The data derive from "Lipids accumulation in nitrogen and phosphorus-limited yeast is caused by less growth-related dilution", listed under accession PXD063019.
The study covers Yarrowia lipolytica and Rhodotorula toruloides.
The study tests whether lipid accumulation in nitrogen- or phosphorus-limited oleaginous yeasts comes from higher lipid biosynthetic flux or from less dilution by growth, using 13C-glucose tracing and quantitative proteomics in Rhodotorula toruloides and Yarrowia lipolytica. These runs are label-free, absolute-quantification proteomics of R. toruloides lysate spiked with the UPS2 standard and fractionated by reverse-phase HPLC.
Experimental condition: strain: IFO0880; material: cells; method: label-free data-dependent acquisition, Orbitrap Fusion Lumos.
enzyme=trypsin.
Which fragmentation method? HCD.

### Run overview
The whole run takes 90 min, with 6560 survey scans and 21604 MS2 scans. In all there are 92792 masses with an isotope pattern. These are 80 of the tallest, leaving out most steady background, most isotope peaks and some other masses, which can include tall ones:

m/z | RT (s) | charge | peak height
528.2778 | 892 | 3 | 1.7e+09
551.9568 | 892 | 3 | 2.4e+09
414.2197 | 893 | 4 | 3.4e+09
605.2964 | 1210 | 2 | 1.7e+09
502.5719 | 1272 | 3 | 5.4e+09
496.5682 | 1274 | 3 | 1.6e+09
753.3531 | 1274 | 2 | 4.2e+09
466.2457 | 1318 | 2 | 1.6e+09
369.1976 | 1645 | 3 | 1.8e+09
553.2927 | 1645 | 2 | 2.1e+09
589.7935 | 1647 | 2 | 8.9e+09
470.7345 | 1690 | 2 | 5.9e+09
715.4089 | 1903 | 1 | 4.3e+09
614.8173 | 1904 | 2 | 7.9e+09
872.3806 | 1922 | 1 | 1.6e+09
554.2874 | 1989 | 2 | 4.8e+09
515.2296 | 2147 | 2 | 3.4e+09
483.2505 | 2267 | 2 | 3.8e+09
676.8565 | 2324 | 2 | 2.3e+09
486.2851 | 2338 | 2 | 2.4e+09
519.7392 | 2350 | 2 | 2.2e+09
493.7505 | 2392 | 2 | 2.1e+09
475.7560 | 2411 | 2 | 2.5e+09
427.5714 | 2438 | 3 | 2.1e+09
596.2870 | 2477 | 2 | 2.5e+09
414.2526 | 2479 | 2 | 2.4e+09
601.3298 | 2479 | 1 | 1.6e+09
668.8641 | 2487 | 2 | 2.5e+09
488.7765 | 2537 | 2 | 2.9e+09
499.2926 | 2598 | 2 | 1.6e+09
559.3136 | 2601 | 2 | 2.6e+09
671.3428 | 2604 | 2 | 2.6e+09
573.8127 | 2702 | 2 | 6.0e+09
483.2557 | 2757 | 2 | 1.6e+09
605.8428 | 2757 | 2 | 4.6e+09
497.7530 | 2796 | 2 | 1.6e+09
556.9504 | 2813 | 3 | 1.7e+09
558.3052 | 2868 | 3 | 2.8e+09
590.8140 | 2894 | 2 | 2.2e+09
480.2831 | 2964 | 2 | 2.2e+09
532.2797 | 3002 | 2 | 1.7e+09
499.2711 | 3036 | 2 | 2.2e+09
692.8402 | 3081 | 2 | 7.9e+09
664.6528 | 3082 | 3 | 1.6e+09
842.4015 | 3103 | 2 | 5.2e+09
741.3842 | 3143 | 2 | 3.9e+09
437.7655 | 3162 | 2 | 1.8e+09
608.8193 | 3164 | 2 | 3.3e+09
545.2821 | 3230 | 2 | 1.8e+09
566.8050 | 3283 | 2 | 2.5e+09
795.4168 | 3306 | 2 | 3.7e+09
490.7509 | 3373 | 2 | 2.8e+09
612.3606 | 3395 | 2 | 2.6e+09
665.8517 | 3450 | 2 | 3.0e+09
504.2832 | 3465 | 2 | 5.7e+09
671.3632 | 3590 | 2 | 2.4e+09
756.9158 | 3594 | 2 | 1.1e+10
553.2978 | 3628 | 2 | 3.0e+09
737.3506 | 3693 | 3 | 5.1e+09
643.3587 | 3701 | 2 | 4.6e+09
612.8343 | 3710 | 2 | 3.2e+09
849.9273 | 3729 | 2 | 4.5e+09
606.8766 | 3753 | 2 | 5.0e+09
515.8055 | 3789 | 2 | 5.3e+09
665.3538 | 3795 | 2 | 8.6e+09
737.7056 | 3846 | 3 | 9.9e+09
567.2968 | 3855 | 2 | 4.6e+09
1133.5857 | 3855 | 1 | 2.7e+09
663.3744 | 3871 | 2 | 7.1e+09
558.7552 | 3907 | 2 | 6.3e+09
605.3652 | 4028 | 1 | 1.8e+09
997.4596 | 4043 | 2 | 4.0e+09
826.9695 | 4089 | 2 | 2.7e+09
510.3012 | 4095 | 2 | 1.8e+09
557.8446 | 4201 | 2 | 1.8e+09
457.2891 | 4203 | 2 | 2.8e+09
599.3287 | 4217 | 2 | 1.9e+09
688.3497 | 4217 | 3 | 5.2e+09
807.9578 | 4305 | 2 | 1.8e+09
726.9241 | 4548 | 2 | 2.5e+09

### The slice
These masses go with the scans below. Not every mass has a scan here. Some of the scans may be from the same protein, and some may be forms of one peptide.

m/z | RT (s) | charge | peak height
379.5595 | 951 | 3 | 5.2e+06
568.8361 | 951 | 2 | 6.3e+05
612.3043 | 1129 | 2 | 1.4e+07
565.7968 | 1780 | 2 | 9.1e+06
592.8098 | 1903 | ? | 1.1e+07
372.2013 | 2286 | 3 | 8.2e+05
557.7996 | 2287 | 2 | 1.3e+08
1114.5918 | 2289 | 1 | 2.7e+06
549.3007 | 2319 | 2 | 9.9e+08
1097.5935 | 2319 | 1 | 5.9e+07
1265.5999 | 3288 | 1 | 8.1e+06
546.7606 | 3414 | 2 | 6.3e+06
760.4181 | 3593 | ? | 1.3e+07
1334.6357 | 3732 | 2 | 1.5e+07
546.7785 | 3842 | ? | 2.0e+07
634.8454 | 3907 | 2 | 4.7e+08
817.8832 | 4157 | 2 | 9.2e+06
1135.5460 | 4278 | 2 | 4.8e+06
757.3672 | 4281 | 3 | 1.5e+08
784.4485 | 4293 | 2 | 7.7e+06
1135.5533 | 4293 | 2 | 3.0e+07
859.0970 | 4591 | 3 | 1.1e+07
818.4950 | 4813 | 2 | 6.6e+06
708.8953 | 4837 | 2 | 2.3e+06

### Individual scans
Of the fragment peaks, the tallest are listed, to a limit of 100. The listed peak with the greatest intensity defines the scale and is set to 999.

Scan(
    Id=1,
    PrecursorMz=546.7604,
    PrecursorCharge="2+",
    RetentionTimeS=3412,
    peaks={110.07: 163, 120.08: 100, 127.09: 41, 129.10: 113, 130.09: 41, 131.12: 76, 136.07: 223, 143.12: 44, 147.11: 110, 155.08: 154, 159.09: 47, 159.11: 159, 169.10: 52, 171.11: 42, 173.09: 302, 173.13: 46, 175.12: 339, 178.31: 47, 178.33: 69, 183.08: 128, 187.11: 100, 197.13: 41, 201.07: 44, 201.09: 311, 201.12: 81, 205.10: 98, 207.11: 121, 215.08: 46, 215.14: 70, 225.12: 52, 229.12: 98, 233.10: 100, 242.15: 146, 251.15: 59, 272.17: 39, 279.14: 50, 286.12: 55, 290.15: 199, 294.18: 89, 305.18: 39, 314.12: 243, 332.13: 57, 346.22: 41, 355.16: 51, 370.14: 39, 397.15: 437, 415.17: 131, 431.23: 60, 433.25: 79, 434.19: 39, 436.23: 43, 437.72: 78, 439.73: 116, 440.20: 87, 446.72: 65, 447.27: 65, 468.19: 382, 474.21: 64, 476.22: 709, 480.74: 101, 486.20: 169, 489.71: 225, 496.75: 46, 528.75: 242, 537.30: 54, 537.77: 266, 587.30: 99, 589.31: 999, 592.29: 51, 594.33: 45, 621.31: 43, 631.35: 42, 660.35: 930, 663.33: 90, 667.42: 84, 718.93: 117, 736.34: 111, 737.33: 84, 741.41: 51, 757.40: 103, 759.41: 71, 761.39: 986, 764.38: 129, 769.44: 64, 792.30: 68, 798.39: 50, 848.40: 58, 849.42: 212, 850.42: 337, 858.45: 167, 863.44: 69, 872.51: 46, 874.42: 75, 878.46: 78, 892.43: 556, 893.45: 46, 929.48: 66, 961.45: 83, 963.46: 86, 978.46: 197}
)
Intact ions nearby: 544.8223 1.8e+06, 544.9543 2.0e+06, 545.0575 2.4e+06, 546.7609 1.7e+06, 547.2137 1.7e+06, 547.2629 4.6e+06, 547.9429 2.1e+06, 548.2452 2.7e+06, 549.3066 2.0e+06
Hits:
1) EAMTALWDR (99%)
Protein: BY PROTMAP: gi|472584167|gb|EMS21773.1| microtubule associated protein [Rhodosporidium toruloides NP11] gi|647394509|emb|CDR35739.1| RHTO0S01e06040g1_1 [Rhodosporidium toruloides] (FGENESH: predicted gene_10.92, A0A0K3CIC3)
Peaks accounted for: 589.31: y4 | 761.39: y6 | 660.35: y5 | 476.22: y3 | 892.43: y7 | 175.12: y1 | 201.09: b2 | 173.09: a2 | 314.12: b3-H2O | 290.15: y2 | 486.20: b5-H2O | 415.17: b4-H2O | 183.08: b2-H2O | 233.10: int(MT) | 205.10: int(MT-CO) | 963.46: y8 | 437.72: y7-H2O++ | 874.42: y7-H2O | 446.72: y7++ | 332.13: b3 | 159.09: W immonium | 215.08: int(MT-H2O)

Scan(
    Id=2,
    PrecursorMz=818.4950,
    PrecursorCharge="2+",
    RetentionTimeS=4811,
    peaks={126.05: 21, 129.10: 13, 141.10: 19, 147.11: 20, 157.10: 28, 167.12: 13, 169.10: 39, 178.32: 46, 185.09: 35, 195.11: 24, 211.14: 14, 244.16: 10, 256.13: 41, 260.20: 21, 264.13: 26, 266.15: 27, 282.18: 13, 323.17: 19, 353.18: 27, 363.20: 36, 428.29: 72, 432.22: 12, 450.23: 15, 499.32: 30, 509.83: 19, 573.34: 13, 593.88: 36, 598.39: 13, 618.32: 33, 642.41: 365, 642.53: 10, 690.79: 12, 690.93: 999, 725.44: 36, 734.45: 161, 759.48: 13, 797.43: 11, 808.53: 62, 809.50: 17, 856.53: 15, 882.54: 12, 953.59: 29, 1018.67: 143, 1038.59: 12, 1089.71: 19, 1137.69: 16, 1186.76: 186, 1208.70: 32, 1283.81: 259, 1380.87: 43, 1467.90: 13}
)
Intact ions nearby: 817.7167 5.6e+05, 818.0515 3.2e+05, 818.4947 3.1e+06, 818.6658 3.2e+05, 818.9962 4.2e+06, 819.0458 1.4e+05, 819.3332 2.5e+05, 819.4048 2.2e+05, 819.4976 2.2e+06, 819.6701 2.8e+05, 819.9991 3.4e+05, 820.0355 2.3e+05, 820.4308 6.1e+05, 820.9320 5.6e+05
Hits:
1) PASPPPAPLPLVAPALK (99%)
Protein: MICOS complex subunit MIC60 (FGENESH: predicted gene_1.532, A0A0K3CBZ7)
Peaks accounted for: 690.93: y14++ | 642.41: y13++ | 1283.81: y13 | 1186.76: y12 | 734.45: y15++ | 1018.67: y10 | 428.29: y4 | 808.53: y8 | 1380.87: y14 | 256.13: b3 | 169.10: b2 | 725.44: y15-H2O++ | 593.88: y12++ | 363.20: int(PPPA) | 185.09: int(SP) | 618.32: b7 | 1208.70: b13 | 499.32: y5 | 157.10: int(SP-CO) | 266.15: int(PPA) | 353.18: b4 | 195.11: int(PP) | 260.20: y2 | 147.11: y1 | 509.83: y10++ | 141.10: a2 | 1089.71: y11 | 809.50: parent-H2O++ | 1137.69: b12 | 450.23: b5 | 211.14: int(PL) | 598.39: y6 | 1467.90: y15 | 282.18: int(APL) | 129.10: y1-H2O | 167.12: int(PP-CO) | 573.34: int(PPPAPL) | 1038.59: b11 | 432.22: b5-H2O

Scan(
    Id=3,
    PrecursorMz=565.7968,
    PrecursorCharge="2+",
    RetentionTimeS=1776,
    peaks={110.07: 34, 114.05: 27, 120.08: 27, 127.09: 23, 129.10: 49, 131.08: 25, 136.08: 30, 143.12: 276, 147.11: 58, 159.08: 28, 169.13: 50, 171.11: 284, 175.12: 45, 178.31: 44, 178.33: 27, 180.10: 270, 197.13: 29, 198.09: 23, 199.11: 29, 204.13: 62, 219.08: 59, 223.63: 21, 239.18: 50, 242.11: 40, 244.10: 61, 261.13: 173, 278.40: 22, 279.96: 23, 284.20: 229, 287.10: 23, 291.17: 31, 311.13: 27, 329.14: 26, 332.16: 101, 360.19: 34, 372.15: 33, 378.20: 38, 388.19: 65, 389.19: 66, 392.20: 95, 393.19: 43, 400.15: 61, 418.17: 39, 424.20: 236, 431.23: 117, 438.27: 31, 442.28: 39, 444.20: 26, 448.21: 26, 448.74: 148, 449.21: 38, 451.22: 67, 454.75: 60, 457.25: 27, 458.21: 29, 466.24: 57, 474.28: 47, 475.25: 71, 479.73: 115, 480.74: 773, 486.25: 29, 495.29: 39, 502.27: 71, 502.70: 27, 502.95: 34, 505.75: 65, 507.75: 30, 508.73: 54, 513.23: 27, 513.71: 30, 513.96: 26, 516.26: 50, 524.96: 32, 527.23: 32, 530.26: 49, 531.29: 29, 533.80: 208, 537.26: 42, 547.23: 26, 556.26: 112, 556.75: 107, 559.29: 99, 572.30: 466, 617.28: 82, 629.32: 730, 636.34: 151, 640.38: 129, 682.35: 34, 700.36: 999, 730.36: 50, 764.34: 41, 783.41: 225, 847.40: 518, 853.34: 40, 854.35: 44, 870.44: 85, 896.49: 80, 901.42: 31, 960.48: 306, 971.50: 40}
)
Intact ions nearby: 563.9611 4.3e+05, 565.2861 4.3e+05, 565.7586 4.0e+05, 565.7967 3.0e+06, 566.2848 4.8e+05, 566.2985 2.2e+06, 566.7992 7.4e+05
Hits:
1) AVLM(+15.99)AGPPSSGK (99%)
Protein: RuvB-like helicase 2 (Rt10032_c02g1035, A0A511K9I9)
Peaks accounted for: 700.36: y8 | 480.74: y10++ | 629.32: y7 | 847.40: y9 | 572.30: y6 | 960.48: y10 | 171.11: b2 | 143.12: a2 | 424.20: y9++ | 284.20: b3 | 533.80: parent-CH4SO++ | 261.13: int(LM(+15.99)) | 448.74: y10-CH4SO++ | 431.23: b4 | 332.16: int(LM(+15.99)A) | 559.29: b6 | 392.20: y9-CH4SO++ | 896.49: y10-CH4SO | 475.25: y5 | 502.27: b5 | 389.19: int(LM(+15.99)AG) | 204.13: y2 | 219.08: int(M(+15.99)A) | 147.11: y1 | 129.10: y1-H2O | 495.29: b6-CH4SO | 378.20: y4 | 360.19: int(VLM(+15.99)) | 682.35: y8-H2O | 291.17: y3 | 438.27: b5-CH4SO | 531.29: a6 | 329.14: int(PSSG)

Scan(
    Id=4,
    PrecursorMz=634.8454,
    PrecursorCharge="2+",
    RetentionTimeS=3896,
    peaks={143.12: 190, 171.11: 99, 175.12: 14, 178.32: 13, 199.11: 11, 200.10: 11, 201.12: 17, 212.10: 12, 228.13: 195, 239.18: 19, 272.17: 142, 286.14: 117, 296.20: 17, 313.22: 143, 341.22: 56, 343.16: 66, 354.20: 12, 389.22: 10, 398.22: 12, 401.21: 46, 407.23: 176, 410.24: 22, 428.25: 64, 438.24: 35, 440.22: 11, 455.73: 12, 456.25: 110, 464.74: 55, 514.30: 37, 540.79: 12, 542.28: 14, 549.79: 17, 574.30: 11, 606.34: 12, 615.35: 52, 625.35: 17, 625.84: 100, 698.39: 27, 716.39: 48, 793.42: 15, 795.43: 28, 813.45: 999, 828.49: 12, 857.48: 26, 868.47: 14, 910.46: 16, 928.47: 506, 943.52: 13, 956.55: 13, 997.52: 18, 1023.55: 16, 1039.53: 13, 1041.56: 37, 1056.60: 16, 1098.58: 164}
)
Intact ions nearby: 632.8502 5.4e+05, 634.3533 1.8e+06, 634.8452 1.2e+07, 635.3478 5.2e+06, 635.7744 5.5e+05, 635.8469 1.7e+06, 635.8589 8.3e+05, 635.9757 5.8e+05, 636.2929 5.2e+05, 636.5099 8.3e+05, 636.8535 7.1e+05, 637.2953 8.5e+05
Hits:
1) GLGLDPTTLEPR (99%)
Protein: RuvB-like helicase 2 (Rt10032_c02g1035, A0A511K9I9)
Peaks accounted for: 813.45: y7 | 928.47: y8 | 228.13: b3 | 143.12: a2 | 407.23: y7++ | 1098.58: y10 | 313.22: a4 | 272.17: y2 | 286.14: int(GLD) | 456.25: b5 | 625.84: parent-H2O++ | 171.11: b2 | 428.25: a5 | 341.22: b4 | 464.74: y8++ | 615.35: y5 | 716.39: y6 | 401.21: y3 | 1041.56: y9 | 514.30: y4 | 438.24: b5-H2O | 795.43: y7-H2O | 698.39: y6-H2O | 997.52: b10 | 549.79: y10++ | 910.46: y8-H2O | 1023.55: y9-H2O | 868.47: b9 | 175.12: y1 | 542.28: int(PTTLE) | 398.22: y7-H2O++ | 606.34: y11++ | 455.73: y8-H2O++ | 540.79: y10-H2O++ | 199.11: int(PT)

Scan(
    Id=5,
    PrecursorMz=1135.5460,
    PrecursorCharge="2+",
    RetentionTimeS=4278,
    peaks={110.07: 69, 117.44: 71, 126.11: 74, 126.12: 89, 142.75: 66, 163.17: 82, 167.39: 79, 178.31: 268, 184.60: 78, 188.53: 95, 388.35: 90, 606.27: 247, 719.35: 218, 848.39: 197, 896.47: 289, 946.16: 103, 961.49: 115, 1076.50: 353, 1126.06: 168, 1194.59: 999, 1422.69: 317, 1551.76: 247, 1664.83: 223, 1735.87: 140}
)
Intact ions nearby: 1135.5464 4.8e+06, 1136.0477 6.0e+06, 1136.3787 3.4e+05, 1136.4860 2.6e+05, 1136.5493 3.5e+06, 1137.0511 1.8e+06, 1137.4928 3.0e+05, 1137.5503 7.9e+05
Hits:
1) FYSHAIELDPSNPSYFLNR (90%)
Protein: BY PROTMAP: gi|472580993|gb|EMS18754.1| DnaJ family protein [Rhodosporidium toruloides NP11] gi|647402719|emb|CDR48934.1| RHTO0S21e01970g1_1 [Rhodosporidium toruloides] (FGENESH: predicted gene_9.33, A0A0K3CNS8)
Peaks accounted for: 1194.59: y10 | 1076.50: b9 | 1422.69: y12 | 896.47: y7 | 1551.76: y13 | 606.27: b5 | 1664.83: y14 | 719.35: b6 | 848.39: b7 | 1735.87: y15 | 961.49: b8 | 110.07: H immonium

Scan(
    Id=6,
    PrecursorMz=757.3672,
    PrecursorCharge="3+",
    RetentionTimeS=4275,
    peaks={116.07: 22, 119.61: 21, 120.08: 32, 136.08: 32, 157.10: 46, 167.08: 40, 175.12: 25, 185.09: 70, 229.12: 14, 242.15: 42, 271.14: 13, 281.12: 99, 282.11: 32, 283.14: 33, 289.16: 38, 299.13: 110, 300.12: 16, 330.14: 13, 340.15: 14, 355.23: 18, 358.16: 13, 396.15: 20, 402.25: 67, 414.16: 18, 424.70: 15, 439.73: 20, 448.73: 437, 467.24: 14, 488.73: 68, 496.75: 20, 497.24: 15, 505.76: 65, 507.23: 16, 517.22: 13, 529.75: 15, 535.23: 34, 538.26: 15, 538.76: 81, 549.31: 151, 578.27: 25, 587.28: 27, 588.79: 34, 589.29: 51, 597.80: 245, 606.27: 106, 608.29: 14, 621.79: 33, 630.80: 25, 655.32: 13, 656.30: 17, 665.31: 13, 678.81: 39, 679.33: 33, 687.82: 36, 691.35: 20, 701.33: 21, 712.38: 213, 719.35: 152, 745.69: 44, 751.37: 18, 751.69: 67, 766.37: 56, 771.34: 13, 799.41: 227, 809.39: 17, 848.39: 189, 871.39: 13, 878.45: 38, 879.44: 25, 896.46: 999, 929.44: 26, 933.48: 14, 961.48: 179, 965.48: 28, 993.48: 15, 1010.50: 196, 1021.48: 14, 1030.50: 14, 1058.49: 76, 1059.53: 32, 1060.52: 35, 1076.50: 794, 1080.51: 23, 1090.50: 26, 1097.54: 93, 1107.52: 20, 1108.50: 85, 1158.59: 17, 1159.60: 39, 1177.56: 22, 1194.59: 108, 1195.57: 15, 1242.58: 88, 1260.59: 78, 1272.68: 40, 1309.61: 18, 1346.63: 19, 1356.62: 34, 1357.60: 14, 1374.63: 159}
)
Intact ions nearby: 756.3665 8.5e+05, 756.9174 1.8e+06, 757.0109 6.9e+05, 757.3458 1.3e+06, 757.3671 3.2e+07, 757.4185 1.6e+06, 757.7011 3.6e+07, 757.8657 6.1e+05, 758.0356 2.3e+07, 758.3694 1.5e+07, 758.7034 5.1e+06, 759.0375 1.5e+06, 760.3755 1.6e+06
The same neutral mass as scan 5, at another charge and at about the same time. Recurring here: scan 5's b5, b6, b7, b8, b9, y7 and y10.
Hits:
1) FYSHAIELDPSNPSYFLNR (99%)
Protein: BY PROTMAP: gi|472580993|gb|EMS18754.1| DnaJ family protein [Rhodosporidium toruloides NP11] gi|647402719|emb|CDR48934.1| RHTO0S21e01970g1_1 [Rhodosporidium toruloides] (FGENESH: predicted gene_9.33, A0A0K3CNS8)
Peaks accounted for: 896.46: y7 | 1076.50: b9 | 448.73: y7++ | 597.80: y10++ | 799.41: y6 | 712.38: y5 | 1010.50: y8 | 848.39: b7 | 961.48: b8 | 1374.63: b12 | 719.35: b6 | 549.31: y4 | 299.13: int(PSN) | 1194.59: y10 | 606.27: b5 | 281.12: int(PSN-H2O) | 1097.54: y9 | 1242.58: b11-H2O | 538.76: b9++ | 1260.59: b11 | 1058.49: b9-H2O | 185.09: int(PS) | 402.25: y3 | 751.69: parent-NH3+++ | 505.76: y8++ | 589.29: y10-NH3++ | 157.10: int(PS-CO) | 167.08: int(PS-H2O) | 678.81: b12-H2O++ | 289.16: y2 | 878.45: y7-H2O | 687.82: b12++ | 588.79: y10-H2O++ | 1356.62: b12-H2O | 535.23: b4 | 283.14: a2 | 621.79: b11-H2O++ | 282.11: int(DPS-H2O) | 120.08: F immonium | 136.08: Y immonium | 587.28: b10++ | 175.12: y1 | 879.44: y7-NH3 | 578.27: b10-H2O++ | 630.80: b11++ | 1080.51: y9-NH3 | 1177.56: y10-NH3 | 701.33: b6-H2O | 496.75: y8-H2O++ | 439.73: y7-H2O++ | 691.35: a6 | 1346.63: a12 | 1309.61: y11 | 414.16: int(DPSN) | 751.37: parent-H2O+++ | 300.12: int(DPS) | 507.23: a4 | 529.75: b9-H2O++ | 993.48: y8-NH3 | 497.24: y8-NH3++ | 538.26: int(YFLN) | 424.70: b7++ | 933.48: a8 | 340.15: int(ELD-H2O) | 1357.60: b12-NH3 | 229.12: int(LD) | 771.34: b14-NH3++ | 517.22: b4-H2O | 358.16: int(ELD) | 655.32: y11++

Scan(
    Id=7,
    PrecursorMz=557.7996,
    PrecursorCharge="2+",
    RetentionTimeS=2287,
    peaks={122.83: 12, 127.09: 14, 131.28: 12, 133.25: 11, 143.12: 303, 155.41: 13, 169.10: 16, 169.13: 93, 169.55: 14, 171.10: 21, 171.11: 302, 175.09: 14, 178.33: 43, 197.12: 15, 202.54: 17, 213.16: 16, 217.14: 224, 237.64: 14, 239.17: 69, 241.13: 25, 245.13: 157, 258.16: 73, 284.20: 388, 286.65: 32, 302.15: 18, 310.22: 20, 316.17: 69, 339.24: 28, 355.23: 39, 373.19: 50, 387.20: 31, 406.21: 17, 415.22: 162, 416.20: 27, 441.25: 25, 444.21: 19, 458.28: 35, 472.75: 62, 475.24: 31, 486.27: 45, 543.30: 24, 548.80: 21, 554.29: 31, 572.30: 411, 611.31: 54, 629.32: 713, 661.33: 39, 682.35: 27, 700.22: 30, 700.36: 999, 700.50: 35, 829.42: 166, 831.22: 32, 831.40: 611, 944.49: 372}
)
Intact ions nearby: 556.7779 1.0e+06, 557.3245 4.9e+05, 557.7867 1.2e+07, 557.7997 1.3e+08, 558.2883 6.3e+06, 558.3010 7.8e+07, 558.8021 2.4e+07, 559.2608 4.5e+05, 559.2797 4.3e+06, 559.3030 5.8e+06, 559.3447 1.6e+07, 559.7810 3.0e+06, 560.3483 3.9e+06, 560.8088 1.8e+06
Compared with scan 3, the neutral mass is about 15.99 Da lighter. Recurring here: that scan's b2, b3, y6, y7 and y8. Shifted by that mass, divided by the ion's charge: that scan's b5 to 486.27, b6 to 543.30, y9 to 831.40, y9++ to 416.20, y10 to 944.49.
Hits:
1) AVLMAGPPSSGK (90%)
Protein: RuvB-like helicase 2 (Rt10032_c02g1035, A0A511K9I9)
Peaks accounted for: 700.36: y8 | 629.32: y7 | 831.40: y9 | 572.30: y6 | 284.20: b3 | 944.49: y10 | 143.12: a2 | 171.11: b2 | 217.14: int(LM-CO) | 245.13: int(LM) | 316.17: int(LMA) | 472.75: y10++ | 611.31: y7-H2O | 373.19: int(LMAG) | 486.27: b5 | 458.28: a5 | 286.65: y6++ | 554.29: y6-H2O | 682.35: y8-H2O | 416.20: y9++ | 543.30: b6 | 213.16: int(VL)

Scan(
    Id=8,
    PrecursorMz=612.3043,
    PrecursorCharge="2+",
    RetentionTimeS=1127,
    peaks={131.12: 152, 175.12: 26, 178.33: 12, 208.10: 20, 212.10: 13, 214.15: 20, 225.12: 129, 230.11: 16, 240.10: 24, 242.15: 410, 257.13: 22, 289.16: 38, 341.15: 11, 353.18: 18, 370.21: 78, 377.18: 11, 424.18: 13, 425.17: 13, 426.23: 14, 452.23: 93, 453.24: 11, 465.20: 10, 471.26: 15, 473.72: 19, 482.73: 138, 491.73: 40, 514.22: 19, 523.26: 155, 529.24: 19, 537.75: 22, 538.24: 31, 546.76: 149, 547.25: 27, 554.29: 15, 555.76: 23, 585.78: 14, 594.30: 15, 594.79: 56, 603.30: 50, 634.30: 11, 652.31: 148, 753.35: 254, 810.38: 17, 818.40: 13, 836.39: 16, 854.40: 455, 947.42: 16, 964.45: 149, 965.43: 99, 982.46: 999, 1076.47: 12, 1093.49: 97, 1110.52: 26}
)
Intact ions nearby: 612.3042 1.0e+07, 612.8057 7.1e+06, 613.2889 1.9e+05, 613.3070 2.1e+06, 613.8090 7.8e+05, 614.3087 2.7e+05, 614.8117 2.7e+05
Hits:
1) LQQTTEAYNR (99%)
Protein: BY PROTMAP: gi|472584387|gb|EMS21981.1| transcription regulator [Rhodosporidium toruloides NP11] gi|647395276|emb|CDR36569.1| RHTO0S02e03906g1_1 [Rhodosporidium toruloides] (FGENESH: predicted gene_8.386, A0A0K3CJG5)
Peaks accounted for: 982.46: y8 | 854.40: y7 | 242.15: b2 | 753.35: y6 | 523.26: y4 | 546.76: y9-H2O++ | 964.45: y8-H2O | 652.31: y5 | 482.73: y8-H2O++ | 225.12: b2-NH3 | 965.43: y8-NH3 | 1093.49: y9-NH3 | 452.23: y3 | 370.21: b3 | 603.30: parent-H2O++ | 491.73: y8++ | 289.16: y2 | 547.25: y9-NH3++ | 175.12: y1 | 1110.52: y9 | 555.76: y9++ | 257.13: int(QQ) | 214.15: a2 | 353.18: b3-NH3 | 836.39: y7-H2O | 230.11: int(QT) | 471.26: b4 | 554.29: b5-H2O | 212.10: int(QT-H2O) | 377.18: y6++ | 634.30: y5-H2O | 453.24: b4-H2O

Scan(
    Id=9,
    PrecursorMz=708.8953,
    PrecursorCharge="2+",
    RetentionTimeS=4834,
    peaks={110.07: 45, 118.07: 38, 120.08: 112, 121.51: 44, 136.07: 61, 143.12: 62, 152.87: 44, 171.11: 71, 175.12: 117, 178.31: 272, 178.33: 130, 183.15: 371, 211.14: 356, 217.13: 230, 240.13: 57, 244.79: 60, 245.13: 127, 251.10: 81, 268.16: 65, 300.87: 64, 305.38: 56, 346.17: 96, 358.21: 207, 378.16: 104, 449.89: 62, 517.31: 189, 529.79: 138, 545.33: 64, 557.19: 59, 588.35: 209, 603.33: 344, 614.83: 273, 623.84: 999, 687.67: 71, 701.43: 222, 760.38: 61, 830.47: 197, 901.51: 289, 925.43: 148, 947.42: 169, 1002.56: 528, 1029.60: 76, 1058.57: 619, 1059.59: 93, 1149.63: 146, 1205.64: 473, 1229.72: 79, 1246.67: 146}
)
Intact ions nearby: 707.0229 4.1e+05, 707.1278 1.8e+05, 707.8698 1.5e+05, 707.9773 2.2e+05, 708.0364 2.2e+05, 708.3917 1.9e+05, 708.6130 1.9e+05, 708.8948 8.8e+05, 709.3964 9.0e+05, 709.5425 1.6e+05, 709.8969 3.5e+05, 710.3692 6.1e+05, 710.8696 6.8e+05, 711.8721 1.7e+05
Hits:
1) GLPFTAELATLQR (99%)
Protein: MICOS complex subunit MIC60 (FGENESH: predicted gene_1.532, A0A0K3CBZ7)
Peaks accounted for: 623.84: y11++ | 1002.56: y9 | 183.15: int(LP-CO) | 211.14: int(LP) | 901.51: y8 | 614.83: y11-H2O++ | 217.13: int(PF-CO) | 701.43: y6 | 588.35: y5 | 358.21: int(LPF) | 830.47: y7 | 517.31: y4 | 1149.63: y10 | 1246.67: y11 | 245.13: int(PF) | 175.12: y1 | 120.08: F immonium | 346.17: int(PFT) | 171.11: b2 | 268.16: b3 | 143.12: a2

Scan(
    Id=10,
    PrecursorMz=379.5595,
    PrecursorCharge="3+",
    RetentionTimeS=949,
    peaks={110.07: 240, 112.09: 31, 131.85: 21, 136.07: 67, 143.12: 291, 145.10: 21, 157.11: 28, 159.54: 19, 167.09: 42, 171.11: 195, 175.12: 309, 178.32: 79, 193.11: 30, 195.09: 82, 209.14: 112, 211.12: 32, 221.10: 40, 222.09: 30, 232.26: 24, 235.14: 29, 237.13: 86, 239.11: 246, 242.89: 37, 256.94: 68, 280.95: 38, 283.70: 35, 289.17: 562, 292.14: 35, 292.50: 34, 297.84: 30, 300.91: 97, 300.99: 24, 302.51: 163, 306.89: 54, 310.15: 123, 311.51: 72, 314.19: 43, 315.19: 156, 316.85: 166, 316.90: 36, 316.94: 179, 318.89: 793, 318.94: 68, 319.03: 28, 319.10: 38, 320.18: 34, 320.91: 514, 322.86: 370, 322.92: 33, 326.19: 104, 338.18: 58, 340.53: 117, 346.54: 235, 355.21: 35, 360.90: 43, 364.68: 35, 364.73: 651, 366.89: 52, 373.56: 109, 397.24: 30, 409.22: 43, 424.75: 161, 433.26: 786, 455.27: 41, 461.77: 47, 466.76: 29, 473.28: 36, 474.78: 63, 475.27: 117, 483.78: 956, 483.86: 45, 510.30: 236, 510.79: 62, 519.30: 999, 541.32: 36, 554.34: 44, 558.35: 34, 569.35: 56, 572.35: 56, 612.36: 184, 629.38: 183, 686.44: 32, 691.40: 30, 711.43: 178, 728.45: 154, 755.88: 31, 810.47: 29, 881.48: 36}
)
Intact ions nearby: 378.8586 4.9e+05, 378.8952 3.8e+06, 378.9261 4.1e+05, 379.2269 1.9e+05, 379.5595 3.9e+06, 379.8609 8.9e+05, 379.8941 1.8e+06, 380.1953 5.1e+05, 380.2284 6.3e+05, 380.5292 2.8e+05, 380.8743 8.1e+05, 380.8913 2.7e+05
Hits:
1) VATHVANIRR (99%)
Protein: BY PROTMAP: gi|472580993|gb|EMS18754.1| DnaJ family protein [Rhodosporidium toruloides NP11] gi|647402719|emb|CDR48934.1| RHTO0S21e01970g1_1 [Rhodosporidium toruloides] (FGENESH: predicted gene_9.33, A0A0K3CNS8)
Peaks accounted for: 519.30: y9++ | 483.78: y8++ | 433.26: y7++ | 364.73: y6++ | 289.17: y7+++ | 322.86: y8+++ | 175.12: y1 | 143.12: a2 | 239.11: int(TH) | 110.07: H immonium | 510.30: y9-H2O++ | 346.54: y9+++ | 171.11: b2 | 612.36: y5-NH3 | 629.38: y5 | 711.43: y6-NH3 | 424.75: y7-NH3++ | 315.19: y5++ | 728.45: y6 | 310.15: int(ATH) | 475.27: y8-NH3++ | 209.14: int(HV-CO) | 373.56: parent-H2O+++ | 237.13: int(HV) | 474.78: y8-H2O++ | 510.79: y9-NH3++ | 338.18: b7-H2O++ | 409.22: b4 | 314.19: y2-NH3 | 455.27: int(ANIR) | 221.10: int(TH-H2O) | 541.32: y4-NH3 | 292.14: int(ATH-H2O) | 558.35: y4 | 211.12: int(TH-CO) | 112.09: R-NH3 immonium | 157.11: y1-H2O

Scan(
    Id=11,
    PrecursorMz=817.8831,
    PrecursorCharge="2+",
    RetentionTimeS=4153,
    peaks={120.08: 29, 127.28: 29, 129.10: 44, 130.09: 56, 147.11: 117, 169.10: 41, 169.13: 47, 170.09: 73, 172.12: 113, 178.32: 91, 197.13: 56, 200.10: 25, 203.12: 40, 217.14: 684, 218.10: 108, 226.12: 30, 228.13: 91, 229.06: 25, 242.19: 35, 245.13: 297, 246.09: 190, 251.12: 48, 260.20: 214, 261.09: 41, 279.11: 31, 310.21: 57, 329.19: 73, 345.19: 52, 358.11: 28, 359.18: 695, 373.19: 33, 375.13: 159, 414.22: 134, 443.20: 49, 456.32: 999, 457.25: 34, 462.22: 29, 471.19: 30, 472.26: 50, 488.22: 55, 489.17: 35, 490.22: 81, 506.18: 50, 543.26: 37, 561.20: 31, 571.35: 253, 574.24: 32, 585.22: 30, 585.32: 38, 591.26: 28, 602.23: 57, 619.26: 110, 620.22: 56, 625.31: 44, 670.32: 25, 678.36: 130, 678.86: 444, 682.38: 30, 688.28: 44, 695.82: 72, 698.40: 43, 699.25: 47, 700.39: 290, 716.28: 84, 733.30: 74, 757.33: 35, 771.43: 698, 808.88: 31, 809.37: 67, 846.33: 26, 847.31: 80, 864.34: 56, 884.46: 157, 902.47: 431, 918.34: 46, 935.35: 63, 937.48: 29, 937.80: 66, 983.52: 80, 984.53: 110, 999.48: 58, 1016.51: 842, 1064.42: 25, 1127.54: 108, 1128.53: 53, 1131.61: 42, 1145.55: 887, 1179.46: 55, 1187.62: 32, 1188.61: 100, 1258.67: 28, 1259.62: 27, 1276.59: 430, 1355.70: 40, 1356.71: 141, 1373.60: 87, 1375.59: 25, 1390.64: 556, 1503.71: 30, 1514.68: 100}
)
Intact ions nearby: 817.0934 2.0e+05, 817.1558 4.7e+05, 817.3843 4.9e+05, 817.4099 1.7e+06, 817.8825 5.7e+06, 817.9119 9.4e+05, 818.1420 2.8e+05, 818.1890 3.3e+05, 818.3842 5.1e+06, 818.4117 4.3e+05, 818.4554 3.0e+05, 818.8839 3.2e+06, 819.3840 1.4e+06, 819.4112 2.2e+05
Hits:
1) MLNMENMAEDPVLK (99%)
Protein: FGENESH: predicted gene_2.372 protein (FGENESH: predicted gene_2.372, A0A0K3C9N0)
Peaks accounted for: 456.32: y4 | 1145.55: y10 | 1016.51: y9 | 771.43: y7 | 359.18: b3 | 217.14: a2 | 1390.64: y12 | 902.47: y8 | 1276.59: y11 | 245.13: b2 | 700.39: y6 | 571.35: y5 | 260.20: y2 | 246.09: int(NM) | 375.13: int(NME) | 884.46: y8-H2O | 147.11: y1 | 619.26: b5 | 218.10: int(NM-CO) | 1127.54: y10-H2O | 228.13: int(LN) | 1373.60: y12-NH3 | 716.28: b6-NH3 | 490.22: b4 | 847.31: b7-NH3 | 733.30: b6 | 695.82: y12++ | 809.37: parent-NH3++ | 999.48: y9-NH3 | 602.23: b5-NH3 | 310.21: int(PVL) | 130.09: y1-NH3 | 864.34: b7 | 197.13: int(PV) | 1128.53: y10-NH3 | 506.18: int(MENM) | 169.13: int(PV-CO) | 129.10: y1-H2O | 261.09: int(ME) | 242.19: y2-H2O | 808.88: parent-H2O++ | 1503.71: y13 | 682.38: y6-H2O | 462.22: a4 | 846.33: b7-H2O | 1064.42: b9
Apparently also in the isolation window: FMPAGFVGEIQQPGR [z=2] - 279.11: b2 | 329.19: y3 | 457.25: y4 | 698.40: y6 | 983.52: y9 | 1187.62: y11 | 1355.70: y13

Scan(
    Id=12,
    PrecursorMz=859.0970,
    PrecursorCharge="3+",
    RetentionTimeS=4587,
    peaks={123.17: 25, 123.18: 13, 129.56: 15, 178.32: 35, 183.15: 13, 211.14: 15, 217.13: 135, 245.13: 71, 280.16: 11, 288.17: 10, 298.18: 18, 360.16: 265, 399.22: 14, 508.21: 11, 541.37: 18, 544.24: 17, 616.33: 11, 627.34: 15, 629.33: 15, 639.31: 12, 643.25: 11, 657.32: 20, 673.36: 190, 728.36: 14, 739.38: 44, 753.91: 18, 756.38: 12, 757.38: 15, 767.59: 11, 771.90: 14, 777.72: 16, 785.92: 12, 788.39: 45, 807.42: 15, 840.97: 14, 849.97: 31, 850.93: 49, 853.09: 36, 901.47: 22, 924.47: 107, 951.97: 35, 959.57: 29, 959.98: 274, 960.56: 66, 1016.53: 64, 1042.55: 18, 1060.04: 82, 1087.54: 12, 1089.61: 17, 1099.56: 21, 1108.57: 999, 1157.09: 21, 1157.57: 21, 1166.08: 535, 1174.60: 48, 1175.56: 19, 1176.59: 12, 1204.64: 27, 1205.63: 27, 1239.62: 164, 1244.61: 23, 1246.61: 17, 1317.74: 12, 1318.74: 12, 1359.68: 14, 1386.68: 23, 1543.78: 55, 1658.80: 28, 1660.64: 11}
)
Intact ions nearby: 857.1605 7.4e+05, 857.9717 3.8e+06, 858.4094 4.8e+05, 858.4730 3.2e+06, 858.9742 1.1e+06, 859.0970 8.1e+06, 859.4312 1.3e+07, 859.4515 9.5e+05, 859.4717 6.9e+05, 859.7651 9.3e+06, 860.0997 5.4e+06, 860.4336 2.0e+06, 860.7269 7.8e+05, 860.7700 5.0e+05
Hits:
1) PFDPSIAFSARPDSSVLDGPGLSSR (99%)
Protein: FGENESH: predicted gene_2.372 protein (FGENESH: predicted gene_2.372, A0A0K3C9N0)
Peaks accounted for: 1108.57: y22++ | 1166.08: y23++ | 959.98: y19++ | 360.16: b3 | 673.36: y7 | 1239.62: y24++ | 217.13: a2 | 924.47: y18++ | 1060.04: y21++ | 245.13: b2 | 1016.53: y20++ | 850.93: y17++ | 1174.60: y12 | 788.39: y8 | 739.38: y22+++ | 853.09: parent-H2O+++ | 951.97: b18++ | 1386.68: y14 | 901.47: y9 | 1157.57: b23++ | 1099.56: y22-H2O++ | 1157.09: y23-H2O++ | 657.32: b6 | 298.18: int(PSI) | 544.24: b5 | 629.33: a6 | 807.42: y16++ | 728.36: b7 | 771.90: y15++ | 639.31: b6-H2O | 280.16: int(PSI-H2O)

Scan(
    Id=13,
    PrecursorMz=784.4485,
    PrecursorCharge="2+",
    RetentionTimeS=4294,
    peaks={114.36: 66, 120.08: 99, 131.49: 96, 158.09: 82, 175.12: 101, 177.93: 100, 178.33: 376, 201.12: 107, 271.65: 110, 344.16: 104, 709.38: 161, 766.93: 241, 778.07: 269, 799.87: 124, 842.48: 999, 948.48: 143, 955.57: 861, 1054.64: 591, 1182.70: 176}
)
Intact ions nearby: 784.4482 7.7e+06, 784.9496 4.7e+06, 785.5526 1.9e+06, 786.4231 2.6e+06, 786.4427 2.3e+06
Hits:
1) GLNTQVLGGGLGGVGLR (90%)
Protein: BY PROTMAP: gi|472582612|gb|EMS20290.1| E3 ubiquitin-protein ligase RNF115/126 [Rhodosporidium toruloides NP11] (FGENESH: predicted gene_5.346, A0A0K3CEG4)
Peaks accounted for: 842.48: y10 | 955.57: y11 | 1054.64: y12 | 1182.70: y13 | 709.38: b7-NH3 | 344.16: int(NTQ) | 175.12: y1 | 158.09: y1-NH3

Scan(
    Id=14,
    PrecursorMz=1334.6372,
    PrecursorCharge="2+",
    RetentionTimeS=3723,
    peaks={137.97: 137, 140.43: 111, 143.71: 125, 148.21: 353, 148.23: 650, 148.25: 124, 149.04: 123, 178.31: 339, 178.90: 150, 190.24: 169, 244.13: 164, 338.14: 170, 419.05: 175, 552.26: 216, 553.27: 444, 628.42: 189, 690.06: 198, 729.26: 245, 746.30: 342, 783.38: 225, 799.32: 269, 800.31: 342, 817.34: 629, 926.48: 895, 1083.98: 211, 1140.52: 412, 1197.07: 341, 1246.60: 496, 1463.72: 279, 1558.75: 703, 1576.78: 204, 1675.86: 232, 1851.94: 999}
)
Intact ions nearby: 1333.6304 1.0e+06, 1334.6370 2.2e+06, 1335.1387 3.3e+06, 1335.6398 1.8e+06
Hits: unassigned

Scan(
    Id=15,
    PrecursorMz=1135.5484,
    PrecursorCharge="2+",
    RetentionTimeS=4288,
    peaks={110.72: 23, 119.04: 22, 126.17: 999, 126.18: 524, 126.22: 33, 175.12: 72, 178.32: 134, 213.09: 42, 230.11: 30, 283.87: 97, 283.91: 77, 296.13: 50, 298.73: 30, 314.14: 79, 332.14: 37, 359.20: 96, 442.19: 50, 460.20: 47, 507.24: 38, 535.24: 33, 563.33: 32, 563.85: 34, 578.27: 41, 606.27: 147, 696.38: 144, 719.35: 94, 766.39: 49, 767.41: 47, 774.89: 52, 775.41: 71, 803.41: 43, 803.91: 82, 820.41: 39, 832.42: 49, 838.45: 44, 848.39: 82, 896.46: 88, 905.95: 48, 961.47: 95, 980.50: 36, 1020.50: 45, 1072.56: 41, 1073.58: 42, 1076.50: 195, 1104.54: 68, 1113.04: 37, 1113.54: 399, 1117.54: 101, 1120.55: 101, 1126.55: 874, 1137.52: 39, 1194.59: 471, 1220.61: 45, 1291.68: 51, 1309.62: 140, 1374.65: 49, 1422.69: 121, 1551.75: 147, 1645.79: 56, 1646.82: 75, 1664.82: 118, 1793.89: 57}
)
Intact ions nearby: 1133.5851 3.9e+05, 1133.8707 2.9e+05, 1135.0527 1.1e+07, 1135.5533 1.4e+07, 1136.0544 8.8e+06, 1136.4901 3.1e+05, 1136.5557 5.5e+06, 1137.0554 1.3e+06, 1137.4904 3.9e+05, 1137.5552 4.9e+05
The same neutral mass as scan 6, in a different charge state and at about the same time. Shared peaks include scan 6's b7, b8, b9, b12, y1, y7, y10 and y11.
Hits:
1) FYSHAIELDPSNPSYFLNR (99%)
Protein: BY PROTMAP: gi|472580993|gb|EMS18754.1| DnaJ family protein [Rhodosporidium toruloides NP11] gi|647402719|emb|CDR48934.1| RHTO0S21e01970g1_1 [Rhodosporidium toruloides] (FGENESH: predicted gene_9.33, A0A0K3CNS8)
Peaks accounted for: 1126.55: parent-H2O++ | 1194.59: y10 | 1076.50: b9 | 1551.75: y13 | 606.27: b5 | 1309.62: y11 | 1422.69: y12 | 1664.82: y14 | 961.47: b8 | 719.35: b6 | 896.46: y7 | 848.39: b7 | 1646.82: y14-H2O | 175.12: y1 | 1374.65: b12 | 213.09: int(DP) | 578.27: b10-H2O++ | 507.24: a4 | 980.50: y17++ | 535.24: b4

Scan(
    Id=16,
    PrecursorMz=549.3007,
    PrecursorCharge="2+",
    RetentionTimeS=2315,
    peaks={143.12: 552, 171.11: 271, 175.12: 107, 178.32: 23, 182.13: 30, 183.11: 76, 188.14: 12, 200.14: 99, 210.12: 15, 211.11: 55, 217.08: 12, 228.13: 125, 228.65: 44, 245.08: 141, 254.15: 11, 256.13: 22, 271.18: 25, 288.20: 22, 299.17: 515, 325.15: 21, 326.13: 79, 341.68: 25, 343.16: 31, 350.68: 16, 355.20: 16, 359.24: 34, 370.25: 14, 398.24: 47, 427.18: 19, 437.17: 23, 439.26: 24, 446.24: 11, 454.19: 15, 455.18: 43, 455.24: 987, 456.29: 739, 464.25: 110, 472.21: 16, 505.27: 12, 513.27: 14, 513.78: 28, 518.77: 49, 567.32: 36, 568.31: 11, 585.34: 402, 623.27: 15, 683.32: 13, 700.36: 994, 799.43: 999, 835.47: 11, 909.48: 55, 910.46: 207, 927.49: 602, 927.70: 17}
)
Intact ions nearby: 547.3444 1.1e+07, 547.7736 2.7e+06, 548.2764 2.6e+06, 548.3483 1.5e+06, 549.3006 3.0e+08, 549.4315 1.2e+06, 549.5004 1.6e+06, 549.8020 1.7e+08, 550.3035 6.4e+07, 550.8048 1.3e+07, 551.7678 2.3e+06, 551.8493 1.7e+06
Hits:
1) VAQVDVPDVR (98%)
Protein: RuvB-like helicase 2 (Rt10032_c02g1035, A0A511K9I9)
Peaks accounted for: 799.43: y7 | 700.36: y6 | 455.24: y8-H2O++ | 927.49: y8 | 143.12: a2 | 299.17: b3 | 585.34: y5 | 171.11: b2 | 910.46: y8-NH3 | 228.13: int(QV) | 464.25: y8++ | 175.12: y1 | 200.14: int(QV-CO) | 909.48: y8-H2O | 398.24: b4 | 567.32: y5-H2O | 343.16: int(QVD) | 271.18: a3 | 341.68: y6-H2O++ | 427.18: int(DVPD) | 350.68: y6++ | 513.27: b5 | 370.25: a4 | 568.31: y5-NH3

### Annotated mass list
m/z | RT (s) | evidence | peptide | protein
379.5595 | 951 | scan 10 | VATHVANIRR | BY PROTMAP: gi|472580993|gb|EMS18754.1| DnaJ family protein [Rhodosporidium toruloides NP11] gi|647402719|emb|CDR48934.1| RHTO0S21e01970g1_1 [Rhodosporidium toruloides] (A0A0K3CNS8)
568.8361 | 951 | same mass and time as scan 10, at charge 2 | VATHVANIRR | BY PROTMAP: gi|472580993|gb|EMS18754.1| DnaJ family protein [Rhodosporidium toruloides NP11] gi|647402719|emb|CDR48934.1| RHTO0S21e01970g1_1 [Rhodosporidium toruloides] (A0A0K3CNS8)
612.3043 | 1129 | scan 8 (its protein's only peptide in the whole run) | LQQTTEAYNR | BY PROTMAP: gi|472584387|gb|EMS21981.1| transcription regulator [Rhodosporidium toruloides NP11] gi|647395276|emb|CDR36569.1| RHTO0S02e03906g1_1 [Rhodosporidium toruloides] (A0A0K3CJG5) (rests on one peptide)
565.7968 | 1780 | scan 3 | AVLM(+15.99)AGPPSSGK | RuvB-like helicase 2 (A0A511K9I9)
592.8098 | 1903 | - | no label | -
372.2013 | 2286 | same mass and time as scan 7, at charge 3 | AVLMAGPPSSGK | RuvB-like helicase 2 (A0A511K9I9)
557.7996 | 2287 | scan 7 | AVLMAGPPSSGK | RuvB-like helicase 2 (A0A511K9I9)
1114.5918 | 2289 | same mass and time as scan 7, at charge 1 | AVLMAGPPSSGK | RuvB-like helicase 2 (A0A511K9I9)
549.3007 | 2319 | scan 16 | VAQVDVPDVR | RuvB-like helicase 2 (A0A511K9I9)
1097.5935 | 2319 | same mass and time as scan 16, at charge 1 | VAQVDVPDVR | RuvB-like helicase 2 (A0A511K9I9)
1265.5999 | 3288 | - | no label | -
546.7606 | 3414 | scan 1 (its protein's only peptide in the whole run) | EAMTALWDR | BY PROTMAP: gi|472584167|gb|EMS21773.1| microtubule associated protein [Rhodosporidium toruloides NP11] gi|647394509|emb|CDR35739.1| RHTO0S01e06040g1_1 [Rhodosporidium toruloides] (A0A0K3CIC3) (rests on one peptide)
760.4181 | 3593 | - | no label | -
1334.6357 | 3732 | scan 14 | no label | -
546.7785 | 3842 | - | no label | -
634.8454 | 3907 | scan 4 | GLGLDPTTLEPR | RuvB-like helicase 2 (A0A511K9I9)
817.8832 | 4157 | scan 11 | MLNMENMAEDPVLK | FGENESH: predicted gene_2.372 protein (A0A0K3C9N0)
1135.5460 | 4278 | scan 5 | FYSHAIELDPSNPSYFLNR | BY PROTMAP: gi|472580993|gb|EMS18754.1| DnaJ family protein [Rhodosporidium toruloides NP11] gi|647402719|emb|CDR48934.1| RHTO0S21e01970g1_1 [Rhodosporidium toruloides] (A0A0K3CNS8)
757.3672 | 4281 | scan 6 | FYSHAIELDPSNPSYFLNR | BY PROTMAP: gi|472580993|gb|EMS18754.1| DnaJ family protein [Rhodosporidium toruloides NP11] gi|647402719|emb|CDR48934.1| RHTO0S21e01970g1_1 [Rhodosporidium toruloides] (A0A0K3CNS8)
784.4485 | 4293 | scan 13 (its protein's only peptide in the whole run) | GLNTQVLGGGLGGVGLR | BY PROTMAP: gi|472582612|gb|EMS20290.1| E3 ubiquitin-protein ligase RNF115/126 [Rhodosporidium toruloides NP11] (A0A0K3CEG4) (rests on one peptide)
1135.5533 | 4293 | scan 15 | FYSHAIELDPSNPSYFLNR | BY PROTMAP: gi|472580993|gb|EMS18754.1| DnaJ family protein [Rhodosporidium toruloides NP11] gi|647402719|emb|CDR48934.1| RHTO0S21e01970g1_1 [Rhodosporidium toruloides] (A0A0K3CNS8)
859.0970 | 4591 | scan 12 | PFDPSIAFSARPDSSVLDGPGLSSR | FGENESH: predicted gene_2.372 protein (A0A0K3C9N0)
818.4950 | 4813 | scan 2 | PASPPPAPLPLVAPALK | MICOS complex subunit MIC60 (A0A0K3CBZ7)
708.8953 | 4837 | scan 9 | GLPFTAELATLQR | MICOS complex subunit MIC60 (A0A0K3CBZ7)

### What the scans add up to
- Scans 2 and 9: 2 peptides of MICOS complex subunit MIC60 (FGENESH: predicted gene_1.532, A0A0K3CBZ7). These scans cover residues 317-333 and 541-553 of its 709 residues.
- Scans 3, 4, 7 and 16: 3 peptides of RuvB-like helicase 2 (Rt10032_c02g1035, A0A511K9I9). These scans cover residues 27-38, 70-81 and 415-424 of its 1149 residues.
- Scans 5, 6, 10 and 15: 2 peptides of BY PROTMAP: gi|472580993|gb|EMS18754.1| DnaJ family protein [Rhodosporidium toruloides NP11] gi|647402719|emb|CDR48934.1| RHTO0S21e01970g1_1 [Rhodosporidium toruloides] (FGENESH: predicted gene_9.33, A0A0K3CNS8). These scans cover residues 135-153 and 229-238 of its 611 residues.
- Scans 11 and 12: 2 peptides of FGENESH: predicted gene_2.372 protein (FGENESH: predicted gene_2.372, A0A0K3C9N0). These scans cover residues 138-151 and 286-310 of its 1687 residues.